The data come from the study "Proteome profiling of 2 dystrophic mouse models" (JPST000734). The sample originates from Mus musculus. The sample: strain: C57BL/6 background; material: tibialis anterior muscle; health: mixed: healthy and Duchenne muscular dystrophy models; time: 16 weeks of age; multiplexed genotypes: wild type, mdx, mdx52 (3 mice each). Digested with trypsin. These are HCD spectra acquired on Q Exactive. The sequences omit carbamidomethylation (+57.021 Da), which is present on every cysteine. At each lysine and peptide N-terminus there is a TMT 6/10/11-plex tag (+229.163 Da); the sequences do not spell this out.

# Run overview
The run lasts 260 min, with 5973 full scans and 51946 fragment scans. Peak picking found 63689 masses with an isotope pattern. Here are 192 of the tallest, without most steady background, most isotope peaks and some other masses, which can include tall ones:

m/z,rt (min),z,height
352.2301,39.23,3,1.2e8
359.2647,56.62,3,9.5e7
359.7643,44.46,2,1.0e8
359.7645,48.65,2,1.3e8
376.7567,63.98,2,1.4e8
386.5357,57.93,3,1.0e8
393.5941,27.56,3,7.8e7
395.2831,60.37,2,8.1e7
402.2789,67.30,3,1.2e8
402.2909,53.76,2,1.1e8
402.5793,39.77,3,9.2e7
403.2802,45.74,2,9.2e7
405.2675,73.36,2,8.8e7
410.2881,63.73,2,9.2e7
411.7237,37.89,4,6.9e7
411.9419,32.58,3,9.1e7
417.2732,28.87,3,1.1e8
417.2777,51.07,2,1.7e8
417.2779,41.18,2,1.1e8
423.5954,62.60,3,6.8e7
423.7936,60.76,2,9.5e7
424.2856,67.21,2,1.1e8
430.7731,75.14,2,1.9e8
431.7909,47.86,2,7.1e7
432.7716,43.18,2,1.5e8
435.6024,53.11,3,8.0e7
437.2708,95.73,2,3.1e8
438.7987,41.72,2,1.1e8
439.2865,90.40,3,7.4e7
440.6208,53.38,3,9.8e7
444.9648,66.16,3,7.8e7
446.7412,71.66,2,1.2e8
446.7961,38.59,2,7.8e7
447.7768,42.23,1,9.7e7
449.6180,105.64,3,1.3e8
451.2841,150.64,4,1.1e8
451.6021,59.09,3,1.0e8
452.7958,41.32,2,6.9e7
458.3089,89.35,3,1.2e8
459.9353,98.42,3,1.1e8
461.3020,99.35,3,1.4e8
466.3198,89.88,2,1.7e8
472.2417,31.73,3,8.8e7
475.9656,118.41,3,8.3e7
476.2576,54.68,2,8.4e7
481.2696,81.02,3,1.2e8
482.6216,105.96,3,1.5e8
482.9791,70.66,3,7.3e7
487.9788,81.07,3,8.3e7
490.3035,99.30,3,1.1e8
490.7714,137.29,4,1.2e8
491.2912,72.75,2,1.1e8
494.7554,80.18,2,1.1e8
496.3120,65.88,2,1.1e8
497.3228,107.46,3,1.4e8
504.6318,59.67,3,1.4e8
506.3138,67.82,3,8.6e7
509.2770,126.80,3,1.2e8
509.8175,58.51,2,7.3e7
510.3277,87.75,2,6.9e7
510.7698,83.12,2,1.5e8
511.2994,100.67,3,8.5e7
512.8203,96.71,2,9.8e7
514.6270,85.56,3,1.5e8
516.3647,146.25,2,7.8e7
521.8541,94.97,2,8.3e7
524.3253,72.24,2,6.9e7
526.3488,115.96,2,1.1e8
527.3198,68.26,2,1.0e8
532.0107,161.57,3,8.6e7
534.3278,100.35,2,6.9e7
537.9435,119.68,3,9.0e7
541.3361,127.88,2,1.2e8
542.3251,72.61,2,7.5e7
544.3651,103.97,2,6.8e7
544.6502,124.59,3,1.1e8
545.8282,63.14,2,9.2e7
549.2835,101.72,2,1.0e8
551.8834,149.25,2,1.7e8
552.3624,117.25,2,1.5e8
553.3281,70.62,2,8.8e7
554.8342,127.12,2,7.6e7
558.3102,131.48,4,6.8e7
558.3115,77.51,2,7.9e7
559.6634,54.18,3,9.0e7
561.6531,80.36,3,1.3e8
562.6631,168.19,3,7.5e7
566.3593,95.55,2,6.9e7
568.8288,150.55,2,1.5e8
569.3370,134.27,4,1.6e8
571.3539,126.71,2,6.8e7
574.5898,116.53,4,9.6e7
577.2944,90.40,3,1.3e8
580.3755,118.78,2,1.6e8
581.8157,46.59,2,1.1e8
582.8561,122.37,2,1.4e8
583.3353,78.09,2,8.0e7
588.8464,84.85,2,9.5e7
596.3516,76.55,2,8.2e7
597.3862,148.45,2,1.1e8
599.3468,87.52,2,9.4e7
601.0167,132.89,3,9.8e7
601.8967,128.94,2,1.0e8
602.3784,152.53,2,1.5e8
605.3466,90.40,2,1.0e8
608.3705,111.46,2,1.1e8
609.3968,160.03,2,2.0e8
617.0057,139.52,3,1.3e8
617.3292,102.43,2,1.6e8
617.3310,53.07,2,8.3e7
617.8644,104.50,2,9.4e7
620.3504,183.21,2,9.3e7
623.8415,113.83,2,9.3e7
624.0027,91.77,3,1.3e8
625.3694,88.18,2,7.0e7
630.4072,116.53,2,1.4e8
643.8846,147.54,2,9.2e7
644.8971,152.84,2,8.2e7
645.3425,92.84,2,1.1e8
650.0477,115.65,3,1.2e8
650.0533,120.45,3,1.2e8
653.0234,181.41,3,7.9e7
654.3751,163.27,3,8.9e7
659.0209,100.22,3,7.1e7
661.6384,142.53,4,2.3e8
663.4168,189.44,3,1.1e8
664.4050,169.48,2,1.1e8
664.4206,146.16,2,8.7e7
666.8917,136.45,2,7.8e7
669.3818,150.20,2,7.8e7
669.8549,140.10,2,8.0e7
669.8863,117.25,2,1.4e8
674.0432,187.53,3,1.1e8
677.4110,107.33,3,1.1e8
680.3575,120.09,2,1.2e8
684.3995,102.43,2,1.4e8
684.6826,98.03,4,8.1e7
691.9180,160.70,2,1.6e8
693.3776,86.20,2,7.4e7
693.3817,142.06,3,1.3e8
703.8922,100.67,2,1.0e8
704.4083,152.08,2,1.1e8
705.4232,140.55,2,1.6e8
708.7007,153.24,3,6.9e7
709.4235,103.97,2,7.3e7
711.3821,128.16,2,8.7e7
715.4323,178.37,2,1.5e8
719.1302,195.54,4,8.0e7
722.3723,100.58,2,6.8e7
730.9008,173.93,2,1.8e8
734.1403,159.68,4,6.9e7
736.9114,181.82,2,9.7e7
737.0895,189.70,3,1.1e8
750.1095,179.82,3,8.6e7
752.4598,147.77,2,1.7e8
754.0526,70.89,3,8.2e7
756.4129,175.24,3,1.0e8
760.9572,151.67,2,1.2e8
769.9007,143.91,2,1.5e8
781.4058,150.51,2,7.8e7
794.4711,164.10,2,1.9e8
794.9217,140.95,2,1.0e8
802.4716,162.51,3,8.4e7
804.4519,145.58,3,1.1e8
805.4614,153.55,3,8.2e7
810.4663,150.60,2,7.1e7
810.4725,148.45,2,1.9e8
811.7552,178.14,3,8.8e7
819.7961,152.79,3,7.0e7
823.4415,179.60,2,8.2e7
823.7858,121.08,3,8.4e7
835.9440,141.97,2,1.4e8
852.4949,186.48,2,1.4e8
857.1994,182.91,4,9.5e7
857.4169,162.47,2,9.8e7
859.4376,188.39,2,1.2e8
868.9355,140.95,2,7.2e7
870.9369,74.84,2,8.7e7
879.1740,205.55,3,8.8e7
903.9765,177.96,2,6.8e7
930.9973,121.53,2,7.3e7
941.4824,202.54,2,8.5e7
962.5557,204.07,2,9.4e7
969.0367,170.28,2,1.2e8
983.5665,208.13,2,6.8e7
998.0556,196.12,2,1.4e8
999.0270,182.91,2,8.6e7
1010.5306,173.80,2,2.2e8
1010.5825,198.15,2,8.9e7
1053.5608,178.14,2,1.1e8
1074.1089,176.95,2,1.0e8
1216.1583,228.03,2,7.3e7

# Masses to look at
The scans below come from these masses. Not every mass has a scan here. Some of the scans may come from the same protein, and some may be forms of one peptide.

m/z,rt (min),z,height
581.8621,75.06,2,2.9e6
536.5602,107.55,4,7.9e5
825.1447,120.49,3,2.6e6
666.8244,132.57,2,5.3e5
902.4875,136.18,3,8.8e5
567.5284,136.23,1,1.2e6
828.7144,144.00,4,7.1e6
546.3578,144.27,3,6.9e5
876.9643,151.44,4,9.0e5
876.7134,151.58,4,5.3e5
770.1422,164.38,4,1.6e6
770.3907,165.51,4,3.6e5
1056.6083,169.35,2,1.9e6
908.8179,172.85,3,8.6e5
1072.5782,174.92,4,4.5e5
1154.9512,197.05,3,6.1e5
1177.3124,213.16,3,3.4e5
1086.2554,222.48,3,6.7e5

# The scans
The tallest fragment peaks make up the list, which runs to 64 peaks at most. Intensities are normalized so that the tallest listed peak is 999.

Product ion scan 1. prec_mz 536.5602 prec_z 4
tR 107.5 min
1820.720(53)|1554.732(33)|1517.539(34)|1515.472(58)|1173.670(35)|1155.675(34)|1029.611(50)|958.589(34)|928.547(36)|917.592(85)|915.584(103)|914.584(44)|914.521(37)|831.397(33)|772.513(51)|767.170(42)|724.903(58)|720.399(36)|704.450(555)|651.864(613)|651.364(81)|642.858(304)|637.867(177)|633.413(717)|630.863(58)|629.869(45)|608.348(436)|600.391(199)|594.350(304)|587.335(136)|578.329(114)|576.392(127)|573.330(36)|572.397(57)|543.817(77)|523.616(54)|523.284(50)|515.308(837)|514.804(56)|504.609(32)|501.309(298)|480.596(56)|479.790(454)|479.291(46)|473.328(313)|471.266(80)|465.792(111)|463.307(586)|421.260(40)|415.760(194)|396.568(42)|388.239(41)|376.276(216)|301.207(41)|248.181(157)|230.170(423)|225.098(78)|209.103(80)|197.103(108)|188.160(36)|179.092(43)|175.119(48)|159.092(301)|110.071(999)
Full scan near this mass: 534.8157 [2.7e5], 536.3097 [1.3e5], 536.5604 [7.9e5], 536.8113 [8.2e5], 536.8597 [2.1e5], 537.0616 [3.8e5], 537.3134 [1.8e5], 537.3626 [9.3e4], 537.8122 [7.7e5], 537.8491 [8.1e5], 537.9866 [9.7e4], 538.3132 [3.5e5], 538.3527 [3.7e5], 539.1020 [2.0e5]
Annotation:
  376.276 y1+
  463.307 y2+
  576.392 y3+
  633.413 y4+
  704.450 y5+
  421.260 y6++
  928.547 y7+
  415.760 b4++
  479.790 b5++
  1029.611 b6+
  515.308 b6++
  608.348 b7++
  651.864 b8++
  720.399 b9++
  480.596 b9+++
  523.284 b11+++
  642.858 b8-H2O++
  197.103 int. SH-CO
  209.103 int. HA
  225.098 int. SH
  110.071 imm(H)
  159.092 imm(W)
  230.170 cleaved tag
  523.616 b11+++ isotope
Best hit: GKGEQAWSHAGISK
Est. probability: 99%

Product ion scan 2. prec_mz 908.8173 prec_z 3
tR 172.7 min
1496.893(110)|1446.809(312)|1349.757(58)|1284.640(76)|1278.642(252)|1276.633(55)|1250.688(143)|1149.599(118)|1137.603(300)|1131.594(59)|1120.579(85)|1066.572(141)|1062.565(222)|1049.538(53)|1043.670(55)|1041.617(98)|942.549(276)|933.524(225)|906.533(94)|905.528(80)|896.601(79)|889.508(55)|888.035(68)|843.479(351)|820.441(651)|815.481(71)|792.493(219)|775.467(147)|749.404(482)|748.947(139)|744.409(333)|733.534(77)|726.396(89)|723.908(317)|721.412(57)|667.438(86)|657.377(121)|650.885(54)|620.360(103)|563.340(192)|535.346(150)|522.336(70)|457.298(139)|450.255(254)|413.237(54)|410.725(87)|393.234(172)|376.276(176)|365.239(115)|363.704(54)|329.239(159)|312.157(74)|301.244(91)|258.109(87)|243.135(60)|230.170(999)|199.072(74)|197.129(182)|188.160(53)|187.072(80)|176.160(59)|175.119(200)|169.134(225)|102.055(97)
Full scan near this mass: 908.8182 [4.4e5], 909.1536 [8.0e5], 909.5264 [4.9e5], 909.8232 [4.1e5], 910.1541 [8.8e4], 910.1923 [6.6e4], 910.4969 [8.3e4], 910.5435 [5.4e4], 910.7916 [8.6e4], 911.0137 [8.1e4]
Annotation:
  175.119 y1+
  792.493 y4+
  906.533 y5+
  1066.572 y6+
  1137.603 y7+
  1250.688 y8+
  1349.757 y9+
  1446.809 y10+
  723.908 y10++
  393.234 b1+
  450.255 b2+
  563.340 b3+
  620.360 b4+
  749.404 b5+
  820.441 b6+
  933.524 b7+
  1062.565 b8+
  1149.599 b9+
  1278.642 b10+
  775.467 y4-NH3+
  889.508 y5-NH3+
  1049.538 y6-NH3+
  1120.579 y7-NH3+
  1131.594 b9-H2O+
  365.239 a1+
  535.346 a3+
  721.412 a5+
  905.528 a7+
  169.134 int. PV-CO
  187.072 int. GE
  197.129 int. PV
  243.135 int. LE
  258.109 int. GEA
  102.055 imm(E)
  230.170 cleaved tag
Best hit: YGIGEALESEPVIACNPYKR
Est. probability: 99%

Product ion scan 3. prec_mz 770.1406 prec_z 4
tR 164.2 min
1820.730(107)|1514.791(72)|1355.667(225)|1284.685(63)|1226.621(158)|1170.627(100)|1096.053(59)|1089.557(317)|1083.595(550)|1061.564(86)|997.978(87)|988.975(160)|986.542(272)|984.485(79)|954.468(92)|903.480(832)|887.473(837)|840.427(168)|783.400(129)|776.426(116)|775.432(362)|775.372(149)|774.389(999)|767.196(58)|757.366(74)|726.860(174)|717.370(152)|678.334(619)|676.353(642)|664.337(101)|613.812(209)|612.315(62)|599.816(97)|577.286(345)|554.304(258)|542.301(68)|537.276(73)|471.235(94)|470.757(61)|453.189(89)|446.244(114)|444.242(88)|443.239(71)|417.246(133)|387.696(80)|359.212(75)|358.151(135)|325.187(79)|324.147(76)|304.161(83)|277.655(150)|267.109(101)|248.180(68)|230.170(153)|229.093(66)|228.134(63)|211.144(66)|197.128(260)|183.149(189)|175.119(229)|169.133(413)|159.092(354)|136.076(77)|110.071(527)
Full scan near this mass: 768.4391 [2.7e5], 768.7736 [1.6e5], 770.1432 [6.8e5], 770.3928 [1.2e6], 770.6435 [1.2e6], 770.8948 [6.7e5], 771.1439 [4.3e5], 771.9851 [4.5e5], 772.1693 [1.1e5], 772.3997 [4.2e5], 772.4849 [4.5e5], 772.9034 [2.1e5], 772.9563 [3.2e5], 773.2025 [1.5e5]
Annotation:
  175.119 y1+
  304.161 y2+
  417.246 y3+
  554.304 y4+
  277.655 y4++
  717.370 y5+
  774.389 y6+
  387.696 y6++
  887.473 y7+
  444.242 y7++
  986.542 y8+
  1083.595 y9+
  542.301 y9++
  1170.627 y10+
  359.212 b1+
  446.244 b2+
  577.286 b3+
  676.353 b4+
  903.480 b6+
  1089.557 b7+
  1226.621 b8+
  613.812 b8++
  1355.667 b9+
  678.334 b9++
  726.860 b10++
  783.400 b11++
  840.427 b12++
  954.468 b15++
  997.978 b16++
  1096.053 b18++
  537.276 y4-NH3+
  757.366 y6-NH3+
  988.975 b16-H2O++
  1061.564 a7+
  169.133 int. PV-CO
  183.149 int. PI-CO
  197.128 int. PV
  211.144 int. PI
  228.134 int. VQ
  229.093 int. NN
  267.109 int. HE
  324.147 int. WH
  325.187 int. PIN
  358.151 int. GYH
  453.189 int. WHE
  471.235 int. IGYH
  110.071 imm(H)
  136.076 imm(Y)
  159.092 imm(W)
  230.170 cleaved tag
Best hit: ESMVVQWHEPINNGGSPVIGYHLER
Est. probability: 99%

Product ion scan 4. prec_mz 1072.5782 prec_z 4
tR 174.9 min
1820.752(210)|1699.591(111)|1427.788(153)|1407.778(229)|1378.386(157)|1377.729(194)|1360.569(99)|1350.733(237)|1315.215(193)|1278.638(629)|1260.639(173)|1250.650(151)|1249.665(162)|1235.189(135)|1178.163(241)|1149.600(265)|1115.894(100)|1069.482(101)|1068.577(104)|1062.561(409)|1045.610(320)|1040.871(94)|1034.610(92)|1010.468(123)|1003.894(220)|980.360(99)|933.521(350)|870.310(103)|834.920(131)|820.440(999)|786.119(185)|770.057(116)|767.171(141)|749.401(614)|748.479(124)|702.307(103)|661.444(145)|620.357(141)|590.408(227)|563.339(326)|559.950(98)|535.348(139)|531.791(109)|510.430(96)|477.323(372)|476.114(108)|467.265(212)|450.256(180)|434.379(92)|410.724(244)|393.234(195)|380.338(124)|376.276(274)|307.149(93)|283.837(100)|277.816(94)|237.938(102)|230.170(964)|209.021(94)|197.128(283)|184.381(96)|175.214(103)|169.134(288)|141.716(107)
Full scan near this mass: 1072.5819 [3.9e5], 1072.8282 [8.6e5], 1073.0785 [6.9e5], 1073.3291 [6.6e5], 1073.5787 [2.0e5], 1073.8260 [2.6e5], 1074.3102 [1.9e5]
Compared with scan 2, this peptide measures about 1562.85 Da heavier. Recurring here: that scan's b3+, b4+, b5+, b6+, b7+, b8+, b9+ and b10+.
Annotation:
  376.276 y1+
  477.323 y2+
  590.408 y3+
  661.444 y4+
  748.479 y5+
  1045.610 y8+
  1427.788 y12+
  1178.163 y18++
  1235.189 y19++
  1315.215 y20++
  1350.733 y21++
  1003.894 y24+++
  393.234 b1+
  450.256 b2+
  563.339 b3+
  620.357 b4+
  749.401 b5+
  820.440 b6+
  933.521 b7+
  1062.561 b8+
  1149.600 b9+
  1278.638 b10+
  1260.639 b10-H2O+
  535.348 a3+
  1250.650 a10+
  169.134 int. PV-CO
  197.128 int. PV
  230.170 cleaved tag
Best hit: YGIGEALESEPVIACNPYKRPGPPSTPEASAITK
Est. probability: 99%

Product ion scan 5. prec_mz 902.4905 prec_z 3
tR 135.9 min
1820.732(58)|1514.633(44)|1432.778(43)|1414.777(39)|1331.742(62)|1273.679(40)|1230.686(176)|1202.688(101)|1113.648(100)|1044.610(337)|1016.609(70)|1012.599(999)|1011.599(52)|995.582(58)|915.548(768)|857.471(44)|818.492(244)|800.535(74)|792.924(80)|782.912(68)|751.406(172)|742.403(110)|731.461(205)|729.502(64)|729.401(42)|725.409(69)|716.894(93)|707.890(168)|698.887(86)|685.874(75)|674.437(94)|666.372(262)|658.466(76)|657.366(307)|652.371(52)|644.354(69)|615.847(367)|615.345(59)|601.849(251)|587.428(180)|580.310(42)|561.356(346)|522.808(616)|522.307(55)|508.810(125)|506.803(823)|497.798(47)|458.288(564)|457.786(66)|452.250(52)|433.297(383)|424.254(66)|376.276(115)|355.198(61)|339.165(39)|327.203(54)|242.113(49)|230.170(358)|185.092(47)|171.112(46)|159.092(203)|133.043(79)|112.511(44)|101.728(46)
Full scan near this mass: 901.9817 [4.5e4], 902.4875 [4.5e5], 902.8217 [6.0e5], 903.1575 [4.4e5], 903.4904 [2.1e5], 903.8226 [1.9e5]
Annotation:
  376.276 y1+
  433.297 y2+
  561.356 y3+
  674.437 y4+
  731.461 y5+
  818.492 y6+
  1012.599 y8+
  506.803 y8++
  1113.648 y9+
  1273.679 y10+
  587.428 b1+
  658.466 b2+
  729.502 b3+
  800.535 b4+
  458.288 b5++
  1044.610 b6+
  522.808 b6++
  1230.686 b7+
  615.847 b7++
  1331.742 b8+
  666.372 b8++
  1432.778 b9+
  716.894 b9++
  497.798 y8-H2O++
  657.366 b8-H2O++
  1414.777 b9-H2O+
  707.890 b9-H2O++
  1016.609 a6+
  1202.688 a7+
  171.112 int. GL
  185.092 int. PS
  242.113 int. PSG
  339.165 int. PPSG
  355.198 int. PSGL
  452.250 int. PPSGL
  580.310 int. PPSGLQ
  133.043 imm(C(cam))
  159.092 imm(W)
  230.170 cleaved tag
Best hit: KAAADEWTTCTPPSGLQGK
Est. probability: 99%

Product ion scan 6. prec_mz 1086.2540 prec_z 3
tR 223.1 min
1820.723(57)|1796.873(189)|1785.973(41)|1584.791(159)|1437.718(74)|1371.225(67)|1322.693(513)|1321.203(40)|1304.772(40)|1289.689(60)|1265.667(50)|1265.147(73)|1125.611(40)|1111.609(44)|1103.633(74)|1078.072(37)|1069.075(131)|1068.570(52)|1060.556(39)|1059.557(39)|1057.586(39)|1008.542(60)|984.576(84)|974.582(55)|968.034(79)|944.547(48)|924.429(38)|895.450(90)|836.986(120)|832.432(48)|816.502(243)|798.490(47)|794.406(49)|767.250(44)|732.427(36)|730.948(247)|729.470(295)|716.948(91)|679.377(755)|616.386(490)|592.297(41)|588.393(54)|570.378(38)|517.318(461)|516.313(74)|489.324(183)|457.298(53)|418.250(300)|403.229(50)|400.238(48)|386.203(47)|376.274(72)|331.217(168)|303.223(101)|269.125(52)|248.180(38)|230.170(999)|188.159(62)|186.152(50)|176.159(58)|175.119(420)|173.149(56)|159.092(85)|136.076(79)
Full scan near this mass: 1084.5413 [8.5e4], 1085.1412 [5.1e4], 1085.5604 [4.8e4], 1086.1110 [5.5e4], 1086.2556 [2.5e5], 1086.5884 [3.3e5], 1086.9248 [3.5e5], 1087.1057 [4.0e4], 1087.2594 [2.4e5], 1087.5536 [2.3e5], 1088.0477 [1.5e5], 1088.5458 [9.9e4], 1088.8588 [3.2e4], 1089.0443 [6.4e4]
Annotation:
  175.119 y1+
  403.229 y3+
  516.313 y4+
  679.377 y5+
  794.406 y6+
  895.450 y7+
  1008.542 y8+
  1265.667 y11+
  1322.693 y12+
  1437.718 y13+
  1584.791 y14+
  1796.873 y16+
  331.217 b1+
  418.250 b2+
  517.318 b3+
  616.386 b4+
  729.470 b5+
  816.502 b6+
  1103.633 b8+
  730.948 b9++
  836.986 b11++
  968.034 b13++
  1068.570 b16++
  1289.689 b20++
  1371.225 b21++
  386.203 y3-NH3+
  400.238 b2-H2O+
  798.490 b6-H2O+
  984.576 b7-H2O+
  1059.557 b16-H2O++
  303.223 a1+
  489.324 a3+
  588.393 a4+
  732.427 int. SWTK
  136.076 imm(Y)
  159.092 imm(W)
  230.170 cleaved tag
Best hit: TSVVLSWTKPDFDGGSIITDYLVER
Est. probability: 99%

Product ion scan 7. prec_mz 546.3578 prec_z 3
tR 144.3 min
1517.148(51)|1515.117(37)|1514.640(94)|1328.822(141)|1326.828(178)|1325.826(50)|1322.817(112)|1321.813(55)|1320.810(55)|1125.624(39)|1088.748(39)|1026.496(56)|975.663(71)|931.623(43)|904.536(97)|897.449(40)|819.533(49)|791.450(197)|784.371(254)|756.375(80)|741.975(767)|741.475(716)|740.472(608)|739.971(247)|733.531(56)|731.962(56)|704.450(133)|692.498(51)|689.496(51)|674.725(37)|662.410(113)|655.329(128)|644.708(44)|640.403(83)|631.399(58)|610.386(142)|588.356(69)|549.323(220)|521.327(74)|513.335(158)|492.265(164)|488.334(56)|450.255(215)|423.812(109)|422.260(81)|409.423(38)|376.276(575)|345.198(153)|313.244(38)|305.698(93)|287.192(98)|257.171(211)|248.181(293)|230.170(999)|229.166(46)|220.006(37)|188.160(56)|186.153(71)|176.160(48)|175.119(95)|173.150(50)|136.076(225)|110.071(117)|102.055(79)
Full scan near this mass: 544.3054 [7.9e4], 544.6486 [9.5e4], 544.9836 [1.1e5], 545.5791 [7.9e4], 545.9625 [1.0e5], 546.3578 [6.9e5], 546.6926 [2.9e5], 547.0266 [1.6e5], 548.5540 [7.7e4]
Annotation:
  376.276 y1+
  733.531 y2+
  423.812 y3++
  975.663 y4+
  488.334 y4++
  1088.748 y5+
  287.192 b1+
  450.255 b2+
  549.323 b3+
  662.410 b4+
  791.450 b5+
  904.536 b6+
  631.399 b7++
  422.260 a2+
  521.327 a3+
  102.055 imm(E)
  136.076 imm(Y)
  230.170 cleaved tag
Best hit: GYVIELKK
Est. probability: 99%

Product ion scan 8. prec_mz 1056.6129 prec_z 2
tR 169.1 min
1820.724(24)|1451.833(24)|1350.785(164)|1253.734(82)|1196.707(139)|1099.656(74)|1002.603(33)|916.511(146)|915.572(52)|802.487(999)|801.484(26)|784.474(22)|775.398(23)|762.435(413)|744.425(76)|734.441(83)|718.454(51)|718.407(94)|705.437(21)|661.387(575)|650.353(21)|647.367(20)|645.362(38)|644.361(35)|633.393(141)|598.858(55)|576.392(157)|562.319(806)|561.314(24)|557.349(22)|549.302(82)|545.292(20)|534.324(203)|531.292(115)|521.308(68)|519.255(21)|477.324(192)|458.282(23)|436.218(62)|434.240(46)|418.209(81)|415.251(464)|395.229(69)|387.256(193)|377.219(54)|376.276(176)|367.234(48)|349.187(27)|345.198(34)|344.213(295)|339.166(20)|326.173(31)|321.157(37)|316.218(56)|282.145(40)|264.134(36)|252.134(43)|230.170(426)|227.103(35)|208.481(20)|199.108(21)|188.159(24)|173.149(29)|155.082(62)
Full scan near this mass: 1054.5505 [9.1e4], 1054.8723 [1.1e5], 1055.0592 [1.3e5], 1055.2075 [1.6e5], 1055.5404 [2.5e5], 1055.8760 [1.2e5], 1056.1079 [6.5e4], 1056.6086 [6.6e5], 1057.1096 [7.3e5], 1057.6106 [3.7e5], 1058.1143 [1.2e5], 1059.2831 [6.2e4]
Annotation:
  376.276 y1+
  477.324 y2+
  576.392 y3+
  705.437 y4+
  802.487 y5+
  915.572 y6+
  1002.603 y7+
  1099.656 y8+
  1196.707 y9+
  598.858 y9++
  1253.734 y10+
  1350.785 y11+
  1451.833 y12+
  344.213 b1+
  415.251 b2+
  562.319 b3+
  661.387 b4+
  762.435 b5+
  916.511 b7+
  784.474 y5-H2O+
  545.292 b3-NH3+
  644.361 b4-NH3+
  744.425 b5-H2O+
  316.218 a1+
  387.256 a2+
  534.324 a3+
  633.393 a4+
  734.441 a5+
  155.082 int. PG
  199.108 int. TP
  227.103 int. PE
  252.134 int. PGP
  264.134 int. PPS-H2O
  282.145 int. PPS
  326.173 int. PEV
  339.166 int. GPPS
  349.187 int. PGPP
  395.229 int. PPSI
  436.218 int. PGPPS
  549.302 int. PGPPSI
  230.170 cleaved tag
Best hit: NAFVTPGPPSIPEVTK
Est. probability: 99%

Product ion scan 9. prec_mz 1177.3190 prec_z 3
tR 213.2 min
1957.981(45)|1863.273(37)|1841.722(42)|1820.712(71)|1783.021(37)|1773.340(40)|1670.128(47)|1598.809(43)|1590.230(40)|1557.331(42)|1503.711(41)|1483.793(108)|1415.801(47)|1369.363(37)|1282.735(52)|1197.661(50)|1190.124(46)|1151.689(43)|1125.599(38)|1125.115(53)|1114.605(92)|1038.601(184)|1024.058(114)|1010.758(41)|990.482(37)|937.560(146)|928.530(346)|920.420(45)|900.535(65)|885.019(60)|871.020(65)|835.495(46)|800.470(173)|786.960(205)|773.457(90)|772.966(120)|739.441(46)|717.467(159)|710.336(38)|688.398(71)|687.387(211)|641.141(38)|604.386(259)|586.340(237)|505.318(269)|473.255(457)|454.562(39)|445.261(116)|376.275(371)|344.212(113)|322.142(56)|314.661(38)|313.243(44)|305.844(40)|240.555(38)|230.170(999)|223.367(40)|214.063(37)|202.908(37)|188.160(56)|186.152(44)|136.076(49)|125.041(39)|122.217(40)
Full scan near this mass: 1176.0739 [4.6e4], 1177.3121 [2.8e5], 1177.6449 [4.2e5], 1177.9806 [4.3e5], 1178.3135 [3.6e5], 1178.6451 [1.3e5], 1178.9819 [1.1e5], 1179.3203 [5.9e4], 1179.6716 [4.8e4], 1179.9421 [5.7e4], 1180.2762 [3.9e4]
Annotation:
  376.275 y1+
  505.318 y2+
  604.386 y3+
  717.467 y4+
  937.560 y6+
  1038.601 y7+
  1151.689 y8+
  1282.735 y9+
  1483.793 y12+
  1598.809 y13+
  344.212 b1+
  473.255 b2+
  586.340 b3+
  687.387 b4+
  800.470 b5+
  928.530 b6+
  1114.605 b7+
  786.960 b9++
  835.495 b10++
  885.019 b11++
  1024.058 b13++
  1190.124 b17++
  1197.661 b8-H2O+
  445.261 a2+
  900.535 a6+
  322.142 int. TGY
  773.457 int. QWTK
  136.076 imm(Y)
  230.170 cleaved tag
  688.398 b4+ isotope
Best hit: NEITLQWTKPVYDGGSMITGYIVEK
Est. probability: 90%

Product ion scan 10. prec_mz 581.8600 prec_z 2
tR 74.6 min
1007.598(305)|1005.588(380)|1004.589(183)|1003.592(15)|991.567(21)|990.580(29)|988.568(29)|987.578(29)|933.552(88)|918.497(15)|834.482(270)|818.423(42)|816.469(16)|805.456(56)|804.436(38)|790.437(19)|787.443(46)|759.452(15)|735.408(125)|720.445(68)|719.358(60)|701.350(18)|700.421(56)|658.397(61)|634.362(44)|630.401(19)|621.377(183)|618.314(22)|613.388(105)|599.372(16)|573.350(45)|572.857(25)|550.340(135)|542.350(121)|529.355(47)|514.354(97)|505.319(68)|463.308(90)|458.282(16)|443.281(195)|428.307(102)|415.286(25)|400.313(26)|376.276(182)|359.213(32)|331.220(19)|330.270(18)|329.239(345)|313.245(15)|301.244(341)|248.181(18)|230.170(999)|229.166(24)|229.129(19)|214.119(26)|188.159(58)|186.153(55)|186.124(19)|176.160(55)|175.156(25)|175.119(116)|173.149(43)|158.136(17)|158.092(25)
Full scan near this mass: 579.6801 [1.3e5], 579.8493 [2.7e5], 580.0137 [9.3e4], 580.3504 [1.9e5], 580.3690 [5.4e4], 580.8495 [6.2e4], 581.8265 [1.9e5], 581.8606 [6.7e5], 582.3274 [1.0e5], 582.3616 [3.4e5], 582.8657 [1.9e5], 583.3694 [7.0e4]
Annotation:
  376.276 y1+
  463.308 y2+
  550.340 y3+
  621.377 y4+
  720.445 y5+
  834.482 y6+
  329.239 b1+
  443.281 b2+
  542.350 b3+
  613.388 b4+
  700.421 b5+
  301.244 a1+
  415.286 a2+
  514.354 a3+
  572.857 p-H2O++
  573.350 p-NH3++
  186.124 int. NV-CO
  214.119 int. NV
  230.170 cleaved tag
Best hit: VNVASSK
Est. probability: 99%

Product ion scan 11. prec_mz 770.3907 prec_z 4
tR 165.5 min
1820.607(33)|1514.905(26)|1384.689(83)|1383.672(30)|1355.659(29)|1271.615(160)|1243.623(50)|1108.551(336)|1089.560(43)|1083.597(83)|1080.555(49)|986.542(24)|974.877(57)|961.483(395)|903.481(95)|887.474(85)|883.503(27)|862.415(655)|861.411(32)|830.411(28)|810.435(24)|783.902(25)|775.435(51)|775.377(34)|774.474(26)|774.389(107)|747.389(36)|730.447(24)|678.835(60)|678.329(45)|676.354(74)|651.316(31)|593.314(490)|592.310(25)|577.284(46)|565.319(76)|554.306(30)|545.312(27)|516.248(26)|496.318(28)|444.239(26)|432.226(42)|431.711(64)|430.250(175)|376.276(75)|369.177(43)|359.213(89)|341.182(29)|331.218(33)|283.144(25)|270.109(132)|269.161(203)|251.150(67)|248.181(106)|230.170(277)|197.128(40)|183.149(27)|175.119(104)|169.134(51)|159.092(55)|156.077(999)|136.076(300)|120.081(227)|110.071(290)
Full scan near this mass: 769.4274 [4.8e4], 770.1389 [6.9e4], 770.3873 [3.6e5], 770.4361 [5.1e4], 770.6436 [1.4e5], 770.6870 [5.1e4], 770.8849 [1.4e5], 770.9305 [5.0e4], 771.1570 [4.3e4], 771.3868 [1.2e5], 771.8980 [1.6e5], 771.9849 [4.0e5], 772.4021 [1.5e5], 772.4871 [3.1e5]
Compared with scan 3, the neutral mass is about 1.00 Da heavier. Recurring here: that scan's b9++, y1+, y4+, y6+, y7+, y7++, y8+ and y9+.
Annotation:
  175.119 y1+
  554.306 y4+
  774.389 y6+
  887.474 y7+
  444.239 y7++
  986.542 y8+
  1083.597 y9+
  359.213 b1+
  577.284 b3+
  676.354 b4+
  903.481 b6+
  1089.560 b7+
  1355.659 b9+
  678.329 b9++
  331.218 a1+
  341.182 int. GSPV
  110.071 imm(H)
  136.076 imm(Y)
  159.092 imm(W)
  230.170 cleaved tag
  678.835 b9++ isotope
Best hit: ESMVVQWHEPINN(deam)GGSPVIGYHLER
Est. probability: 60%
Other contenders: ESMVVQWHEPINNGGSPVIGYHLER selected as M+1, probability 25%; ESMVVQWHEPIN(deam)NGGSPVIGYHLER, probability 15%

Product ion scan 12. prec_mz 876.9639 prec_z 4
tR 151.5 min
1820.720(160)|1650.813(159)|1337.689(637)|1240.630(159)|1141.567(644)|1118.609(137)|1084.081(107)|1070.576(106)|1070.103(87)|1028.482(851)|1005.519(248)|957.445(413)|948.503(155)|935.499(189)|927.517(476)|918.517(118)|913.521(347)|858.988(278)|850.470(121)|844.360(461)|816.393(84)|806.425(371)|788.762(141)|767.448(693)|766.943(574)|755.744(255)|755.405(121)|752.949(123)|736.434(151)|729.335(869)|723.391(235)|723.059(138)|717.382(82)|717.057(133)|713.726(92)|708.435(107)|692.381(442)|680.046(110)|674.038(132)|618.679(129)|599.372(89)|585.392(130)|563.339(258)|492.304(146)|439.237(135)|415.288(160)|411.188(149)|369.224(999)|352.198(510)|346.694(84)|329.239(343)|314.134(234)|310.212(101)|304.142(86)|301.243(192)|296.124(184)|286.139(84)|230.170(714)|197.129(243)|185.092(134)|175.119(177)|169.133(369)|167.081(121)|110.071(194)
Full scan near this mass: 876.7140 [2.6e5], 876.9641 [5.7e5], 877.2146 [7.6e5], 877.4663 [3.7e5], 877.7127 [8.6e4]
Annotation:
  175.119 y1+
  369.224 y3+
  729.335 y6+
  844.360 y7+
  957.445 y8+
  1028.482 y9+
  1141.567 y10+
  1240.630 y11+
  1337.689 y12+
  1650.813 y15+
  329.239 b1+
  492.304 b2+
  563.339 b3+
  692.381 b4+
  806.425 b5+
  948.503 b7+
  1005.519 b8+
  1118.609 b9+
  766.943 b11++
  858.988 b13++
  927.517 b14++
  618.679 b14+++
  680.046 b16+++
  1084.081 b17++
  723.059 b17+++
  755.405 b18+++
  352.198 y3-NH3+
  850.470 b13-NH3++
  918.517 b14-H2O++
  301.243 a1+
  167.081 int. PS-H2O
  169.133 int. PV-CO
  185.092 int. PS
  197.129 int. PV
  296.124 int. PSE-H2O
  310.212 int. PVL
  314.134 int. PSE
  411.188 int. PSEP
  415.288 int. GK
  585.392 int. GIGK
  599.372 int. GKPS
  110.071 imm(H)
  230.170 cleaved tag
  723.391 b17+++ isotope
  755.744 b18+++ isotope
  767.448 b11++ isotope
Best hit: VYAENAAGIGKPSHPSEPVLAIDACEPPR selected as M+1
Est. probability: 90%

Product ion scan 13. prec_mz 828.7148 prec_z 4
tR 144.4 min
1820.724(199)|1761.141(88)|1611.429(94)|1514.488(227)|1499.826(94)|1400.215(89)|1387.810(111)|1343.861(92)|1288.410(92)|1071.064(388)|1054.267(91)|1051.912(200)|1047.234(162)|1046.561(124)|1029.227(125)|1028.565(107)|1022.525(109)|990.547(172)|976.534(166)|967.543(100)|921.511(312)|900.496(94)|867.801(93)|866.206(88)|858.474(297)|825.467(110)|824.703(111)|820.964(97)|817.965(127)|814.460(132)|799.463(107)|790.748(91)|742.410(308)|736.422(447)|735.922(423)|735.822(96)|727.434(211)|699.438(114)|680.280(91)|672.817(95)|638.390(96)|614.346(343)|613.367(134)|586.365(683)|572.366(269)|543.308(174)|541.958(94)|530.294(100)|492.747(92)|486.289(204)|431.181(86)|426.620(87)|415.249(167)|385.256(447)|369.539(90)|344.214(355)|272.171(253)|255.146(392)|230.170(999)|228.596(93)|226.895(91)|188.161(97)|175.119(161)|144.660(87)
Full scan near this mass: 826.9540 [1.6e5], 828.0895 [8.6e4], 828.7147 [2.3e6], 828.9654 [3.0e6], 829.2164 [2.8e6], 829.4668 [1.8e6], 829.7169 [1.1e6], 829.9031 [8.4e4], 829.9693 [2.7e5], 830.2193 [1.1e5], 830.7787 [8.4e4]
Annotation:
  175.119 y1+
  272.171 y2+
  385.256 y3+
  613.367 y5+
  742.410 y6+
  921.511 y15++
  1071.064 y18++
  344.214 b1+
  415.249 b2+
  486.289 b3+
  543.308 b4+
  614.346 b5+
  727.434 b6+
  814.460 b7+
  586.365 b8++
  735.922 b11++
  858.474 b14++
  900.496 b21+++
  976.534 b23+++
  255.146 y2-NH3+
  820.964 b13-H2O++
  699.438 a6+
  230.170 cleaved tag
  736.422 b11++ isotope
Best hit: NAAGAISKPSDSTGPITAKDEVELPR
Est. probability: 99%

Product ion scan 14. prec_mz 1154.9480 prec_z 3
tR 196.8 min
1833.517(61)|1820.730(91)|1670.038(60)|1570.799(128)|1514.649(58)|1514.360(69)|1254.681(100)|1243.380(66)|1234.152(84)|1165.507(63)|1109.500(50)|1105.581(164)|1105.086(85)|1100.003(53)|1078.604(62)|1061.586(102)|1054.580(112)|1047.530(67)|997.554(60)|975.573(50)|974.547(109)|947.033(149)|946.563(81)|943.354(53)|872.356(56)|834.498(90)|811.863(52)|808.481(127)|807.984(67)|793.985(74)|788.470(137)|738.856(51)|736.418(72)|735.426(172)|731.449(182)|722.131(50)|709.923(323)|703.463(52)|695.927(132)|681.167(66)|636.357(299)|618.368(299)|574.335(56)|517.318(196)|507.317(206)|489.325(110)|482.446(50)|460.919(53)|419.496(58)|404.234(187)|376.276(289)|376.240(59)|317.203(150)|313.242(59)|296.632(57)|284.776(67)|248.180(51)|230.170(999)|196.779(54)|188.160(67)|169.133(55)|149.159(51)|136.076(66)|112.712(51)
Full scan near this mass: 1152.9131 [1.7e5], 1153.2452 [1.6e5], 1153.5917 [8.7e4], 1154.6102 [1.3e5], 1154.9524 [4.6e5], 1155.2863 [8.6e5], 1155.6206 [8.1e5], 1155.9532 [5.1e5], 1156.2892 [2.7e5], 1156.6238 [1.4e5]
Annotation:
  376.276 y1+
  507.317 y2+
  636.357 y3+
  735.426 y4+
  834.498 y5+
  997.554 y6+
  1054.580 y7+
  1254.681 y9+
  1570.799 y13+
  317.203 b1+
  404.234 b2+
  517.318 b3+
  618.368 b4+
  731.449 b5+
  788.470 b6+
  974.547 b7+
  1061.586 b8+
  709.923 b9++
  807.984 b11++
  947.033 b13++
  1105.086 b17++
  376.240 a2+
  489.325 a3+
  703.463 a5+
  946.563 a7+
  136.076 imm(Y)
  230.170 cleaved tag
  736.418 y4+ isotope
  808.481 b11++ isotope
  1105.581 b17++ isotope
Best hit: SSITLGWSKPVYDGGSDVTGYVVEMK
Est. probability: 99%

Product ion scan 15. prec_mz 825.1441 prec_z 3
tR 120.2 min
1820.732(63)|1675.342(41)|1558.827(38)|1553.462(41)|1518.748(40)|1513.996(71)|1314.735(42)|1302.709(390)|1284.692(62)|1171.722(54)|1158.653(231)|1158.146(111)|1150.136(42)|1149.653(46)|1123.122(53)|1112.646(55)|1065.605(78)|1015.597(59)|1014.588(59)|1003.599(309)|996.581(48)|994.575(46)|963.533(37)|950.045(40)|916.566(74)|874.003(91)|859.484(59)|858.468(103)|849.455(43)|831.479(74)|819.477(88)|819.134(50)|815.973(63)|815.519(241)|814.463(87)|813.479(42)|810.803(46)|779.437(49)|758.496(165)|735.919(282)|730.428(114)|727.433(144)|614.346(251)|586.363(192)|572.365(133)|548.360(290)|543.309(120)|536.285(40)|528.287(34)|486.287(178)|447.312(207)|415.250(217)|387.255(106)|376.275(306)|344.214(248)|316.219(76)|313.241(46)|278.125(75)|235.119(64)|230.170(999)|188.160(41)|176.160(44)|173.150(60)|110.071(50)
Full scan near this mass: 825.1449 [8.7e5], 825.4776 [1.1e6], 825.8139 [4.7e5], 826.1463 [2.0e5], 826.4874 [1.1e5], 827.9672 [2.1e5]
Compared with scan 13, this peptide measures about 838.42 Da lighter. Shared peaks include that scan's b3+, b4+, b5+, b6+, b7+, b8++, b11++ and b14++.
Annotation:
  376.275 y1+
  447.312 y2+
  548.360 y3+
  758.496 y5+
  815.519 y6+
  916.566 y7+
  1003.599 y8+
  1302.709 y11+
  874.003 y13++
  994.575 y16++
  1065.605 y18++
  344.214 b1+
  415.250 b2+
  486.287 b3+
  543.309 b4+
  614.346 b5+
  727.433 b6+
  814.463 b7+
  1171.722 b8+
  586.363 b8++
  735.919 b11++
  779.437 b12++
  858.468 b14++
  963.533 b16++
  1284.692 y11-H2O+
  316.219 a1+
  387.255 a2+
  819.134 p-H2O+++
  819.477 p-NH3+++
  230.170 cleaved tag
Best hit: NAAGAISKPSDSTGPITAK
Est. probability: 99%

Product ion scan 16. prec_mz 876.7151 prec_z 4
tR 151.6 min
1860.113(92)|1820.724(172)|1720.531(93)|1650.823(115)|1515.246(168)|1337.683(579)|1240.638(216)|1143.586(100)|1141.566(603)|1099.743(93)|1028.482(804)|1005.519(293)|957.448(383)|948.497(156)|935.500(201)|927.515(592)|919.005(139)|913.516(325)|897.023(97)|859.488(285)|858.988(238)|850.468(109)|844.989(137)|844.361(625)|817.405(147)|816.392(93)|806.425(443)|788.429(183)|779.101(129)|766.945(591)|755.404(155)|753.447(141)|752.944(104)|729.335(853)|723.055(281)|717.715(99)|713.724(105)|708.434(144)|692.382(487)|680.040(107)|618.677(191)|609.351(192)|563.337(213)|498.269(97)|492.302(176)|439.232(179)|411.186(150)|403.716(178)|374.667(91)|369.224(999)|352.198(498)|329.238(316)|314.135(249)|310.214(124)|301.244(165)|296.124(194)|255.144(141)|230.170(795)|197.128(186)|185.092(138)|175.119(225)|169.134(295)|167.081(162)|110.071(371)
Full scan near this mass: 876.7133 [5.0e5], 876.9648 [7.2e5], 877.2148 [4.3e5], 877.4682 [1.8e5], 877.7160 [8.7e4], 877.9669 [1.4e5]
Annotation:
  175.119 y1+
  369.224 y3+
  498.269 y4+
  729.335 y6+
  844.361 y7+
  957.448 y8+
  1028.482 y9+
  1141.566 y10+
  1240.638 y11+
  1337.683 y12+
  1650.823 y15+
  329.238 b1+
  492.302 b2+
  563.337 b3+
  692.382 b4+
  806.425 b5+
  948.497 b7+
  1005.519 b8+
  766.945 b11++
  858.988 b13++
  927.515 b14++
  618.677 b14+++
  680.040 b16+++
  723.055 b17+++
  755.404 b18+++
  788.429 b19+++
  255.144 y2-NH3+
  352.198 y3-NH3+
  817.405 y15-NH3++
  850.468 b13-NH3++
  919.005 b14-NH3++
  301.244 a1+
  167.081 int. PS-H2O
  169.134 int. PV-CO
  185.092 int. PS
  197.128 int. PV
  296.124 int. PSE-H2O
  310.214 int. PVL
  314.135 int. PSE
  411.186 int. PSEP
  609.351 int. PVLAID
  110.071 imm(H)
  230.170 cleaved tag
  859.488 b13++ isotope
Best hit: VYAENAAGIGKPSHPSEPVLAIDACEPPR
Est. probability: 99%

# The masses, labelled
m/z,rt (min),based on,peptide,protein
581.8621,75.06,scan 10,VNVASSK,Ttn
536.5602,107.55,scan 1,GKGEQAWSHAGISK,Ttn
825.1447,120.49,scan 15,NAAGAISKPSDSTGPITAK,Ttn
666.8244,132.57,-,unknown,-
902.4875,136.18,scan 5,KAAADEWTTCTPPSGLQGK,Ttn
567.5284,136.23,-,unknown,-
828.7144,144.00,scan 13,NAAGAISKPSDSTGPITAKDEVELPR,Ttn
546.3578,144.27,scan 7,GYVIELKK,Ttn
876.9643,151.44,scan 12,VYAENAAGIGKPSHPSEPVLAIDACEPPR selected as M+1,Ttn
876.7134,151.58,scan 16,VYAENAAGIGKPSHPSEPVLAIDACEPPR,Ttn
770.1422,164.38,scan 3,ESMVVQWHEPINNGGSPVIGYHLER,Ttn
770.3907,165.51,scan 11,ESMVVQWHEPINN(deam)GGSPVIGYHLER (modification uncertain),Ttn
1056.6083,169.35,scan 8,NAFVTPGPPSIPEVTK,Ttn
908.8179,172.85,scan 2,YGIGEALESEPVIACNPYKR,Ttn
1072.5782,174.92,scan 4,YGIGEALESEPVIACNPYKRPGPPSTPEASAITK,Ttn
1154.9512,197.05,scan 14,SSITLGWSKPVYDGGSDVTGYVVEMK,Ttn
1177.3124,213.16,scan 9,NEITLQWTKPVYDGGSMITGYIVEK,Ttn
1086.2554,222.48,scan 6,TSVVLSWTKPDFDGGSIITDYLVER,Ttn

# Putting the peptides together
- Scans 1, 2, 3, 4, 5, 6, 7, 8, 9, 10, 11, 12, 13, 14, 15 and 16: 14 peptides of Titin (Ttn, A2ASS6). These scans cover residues 25226-25250, 25324-25348, 25388-25413, 26671-26704, 26825-26850, 27230-27236, 28533-28561, 28850-28865, 28970-28995, 29266-29290 and 29292-29305 of its 35213 residues.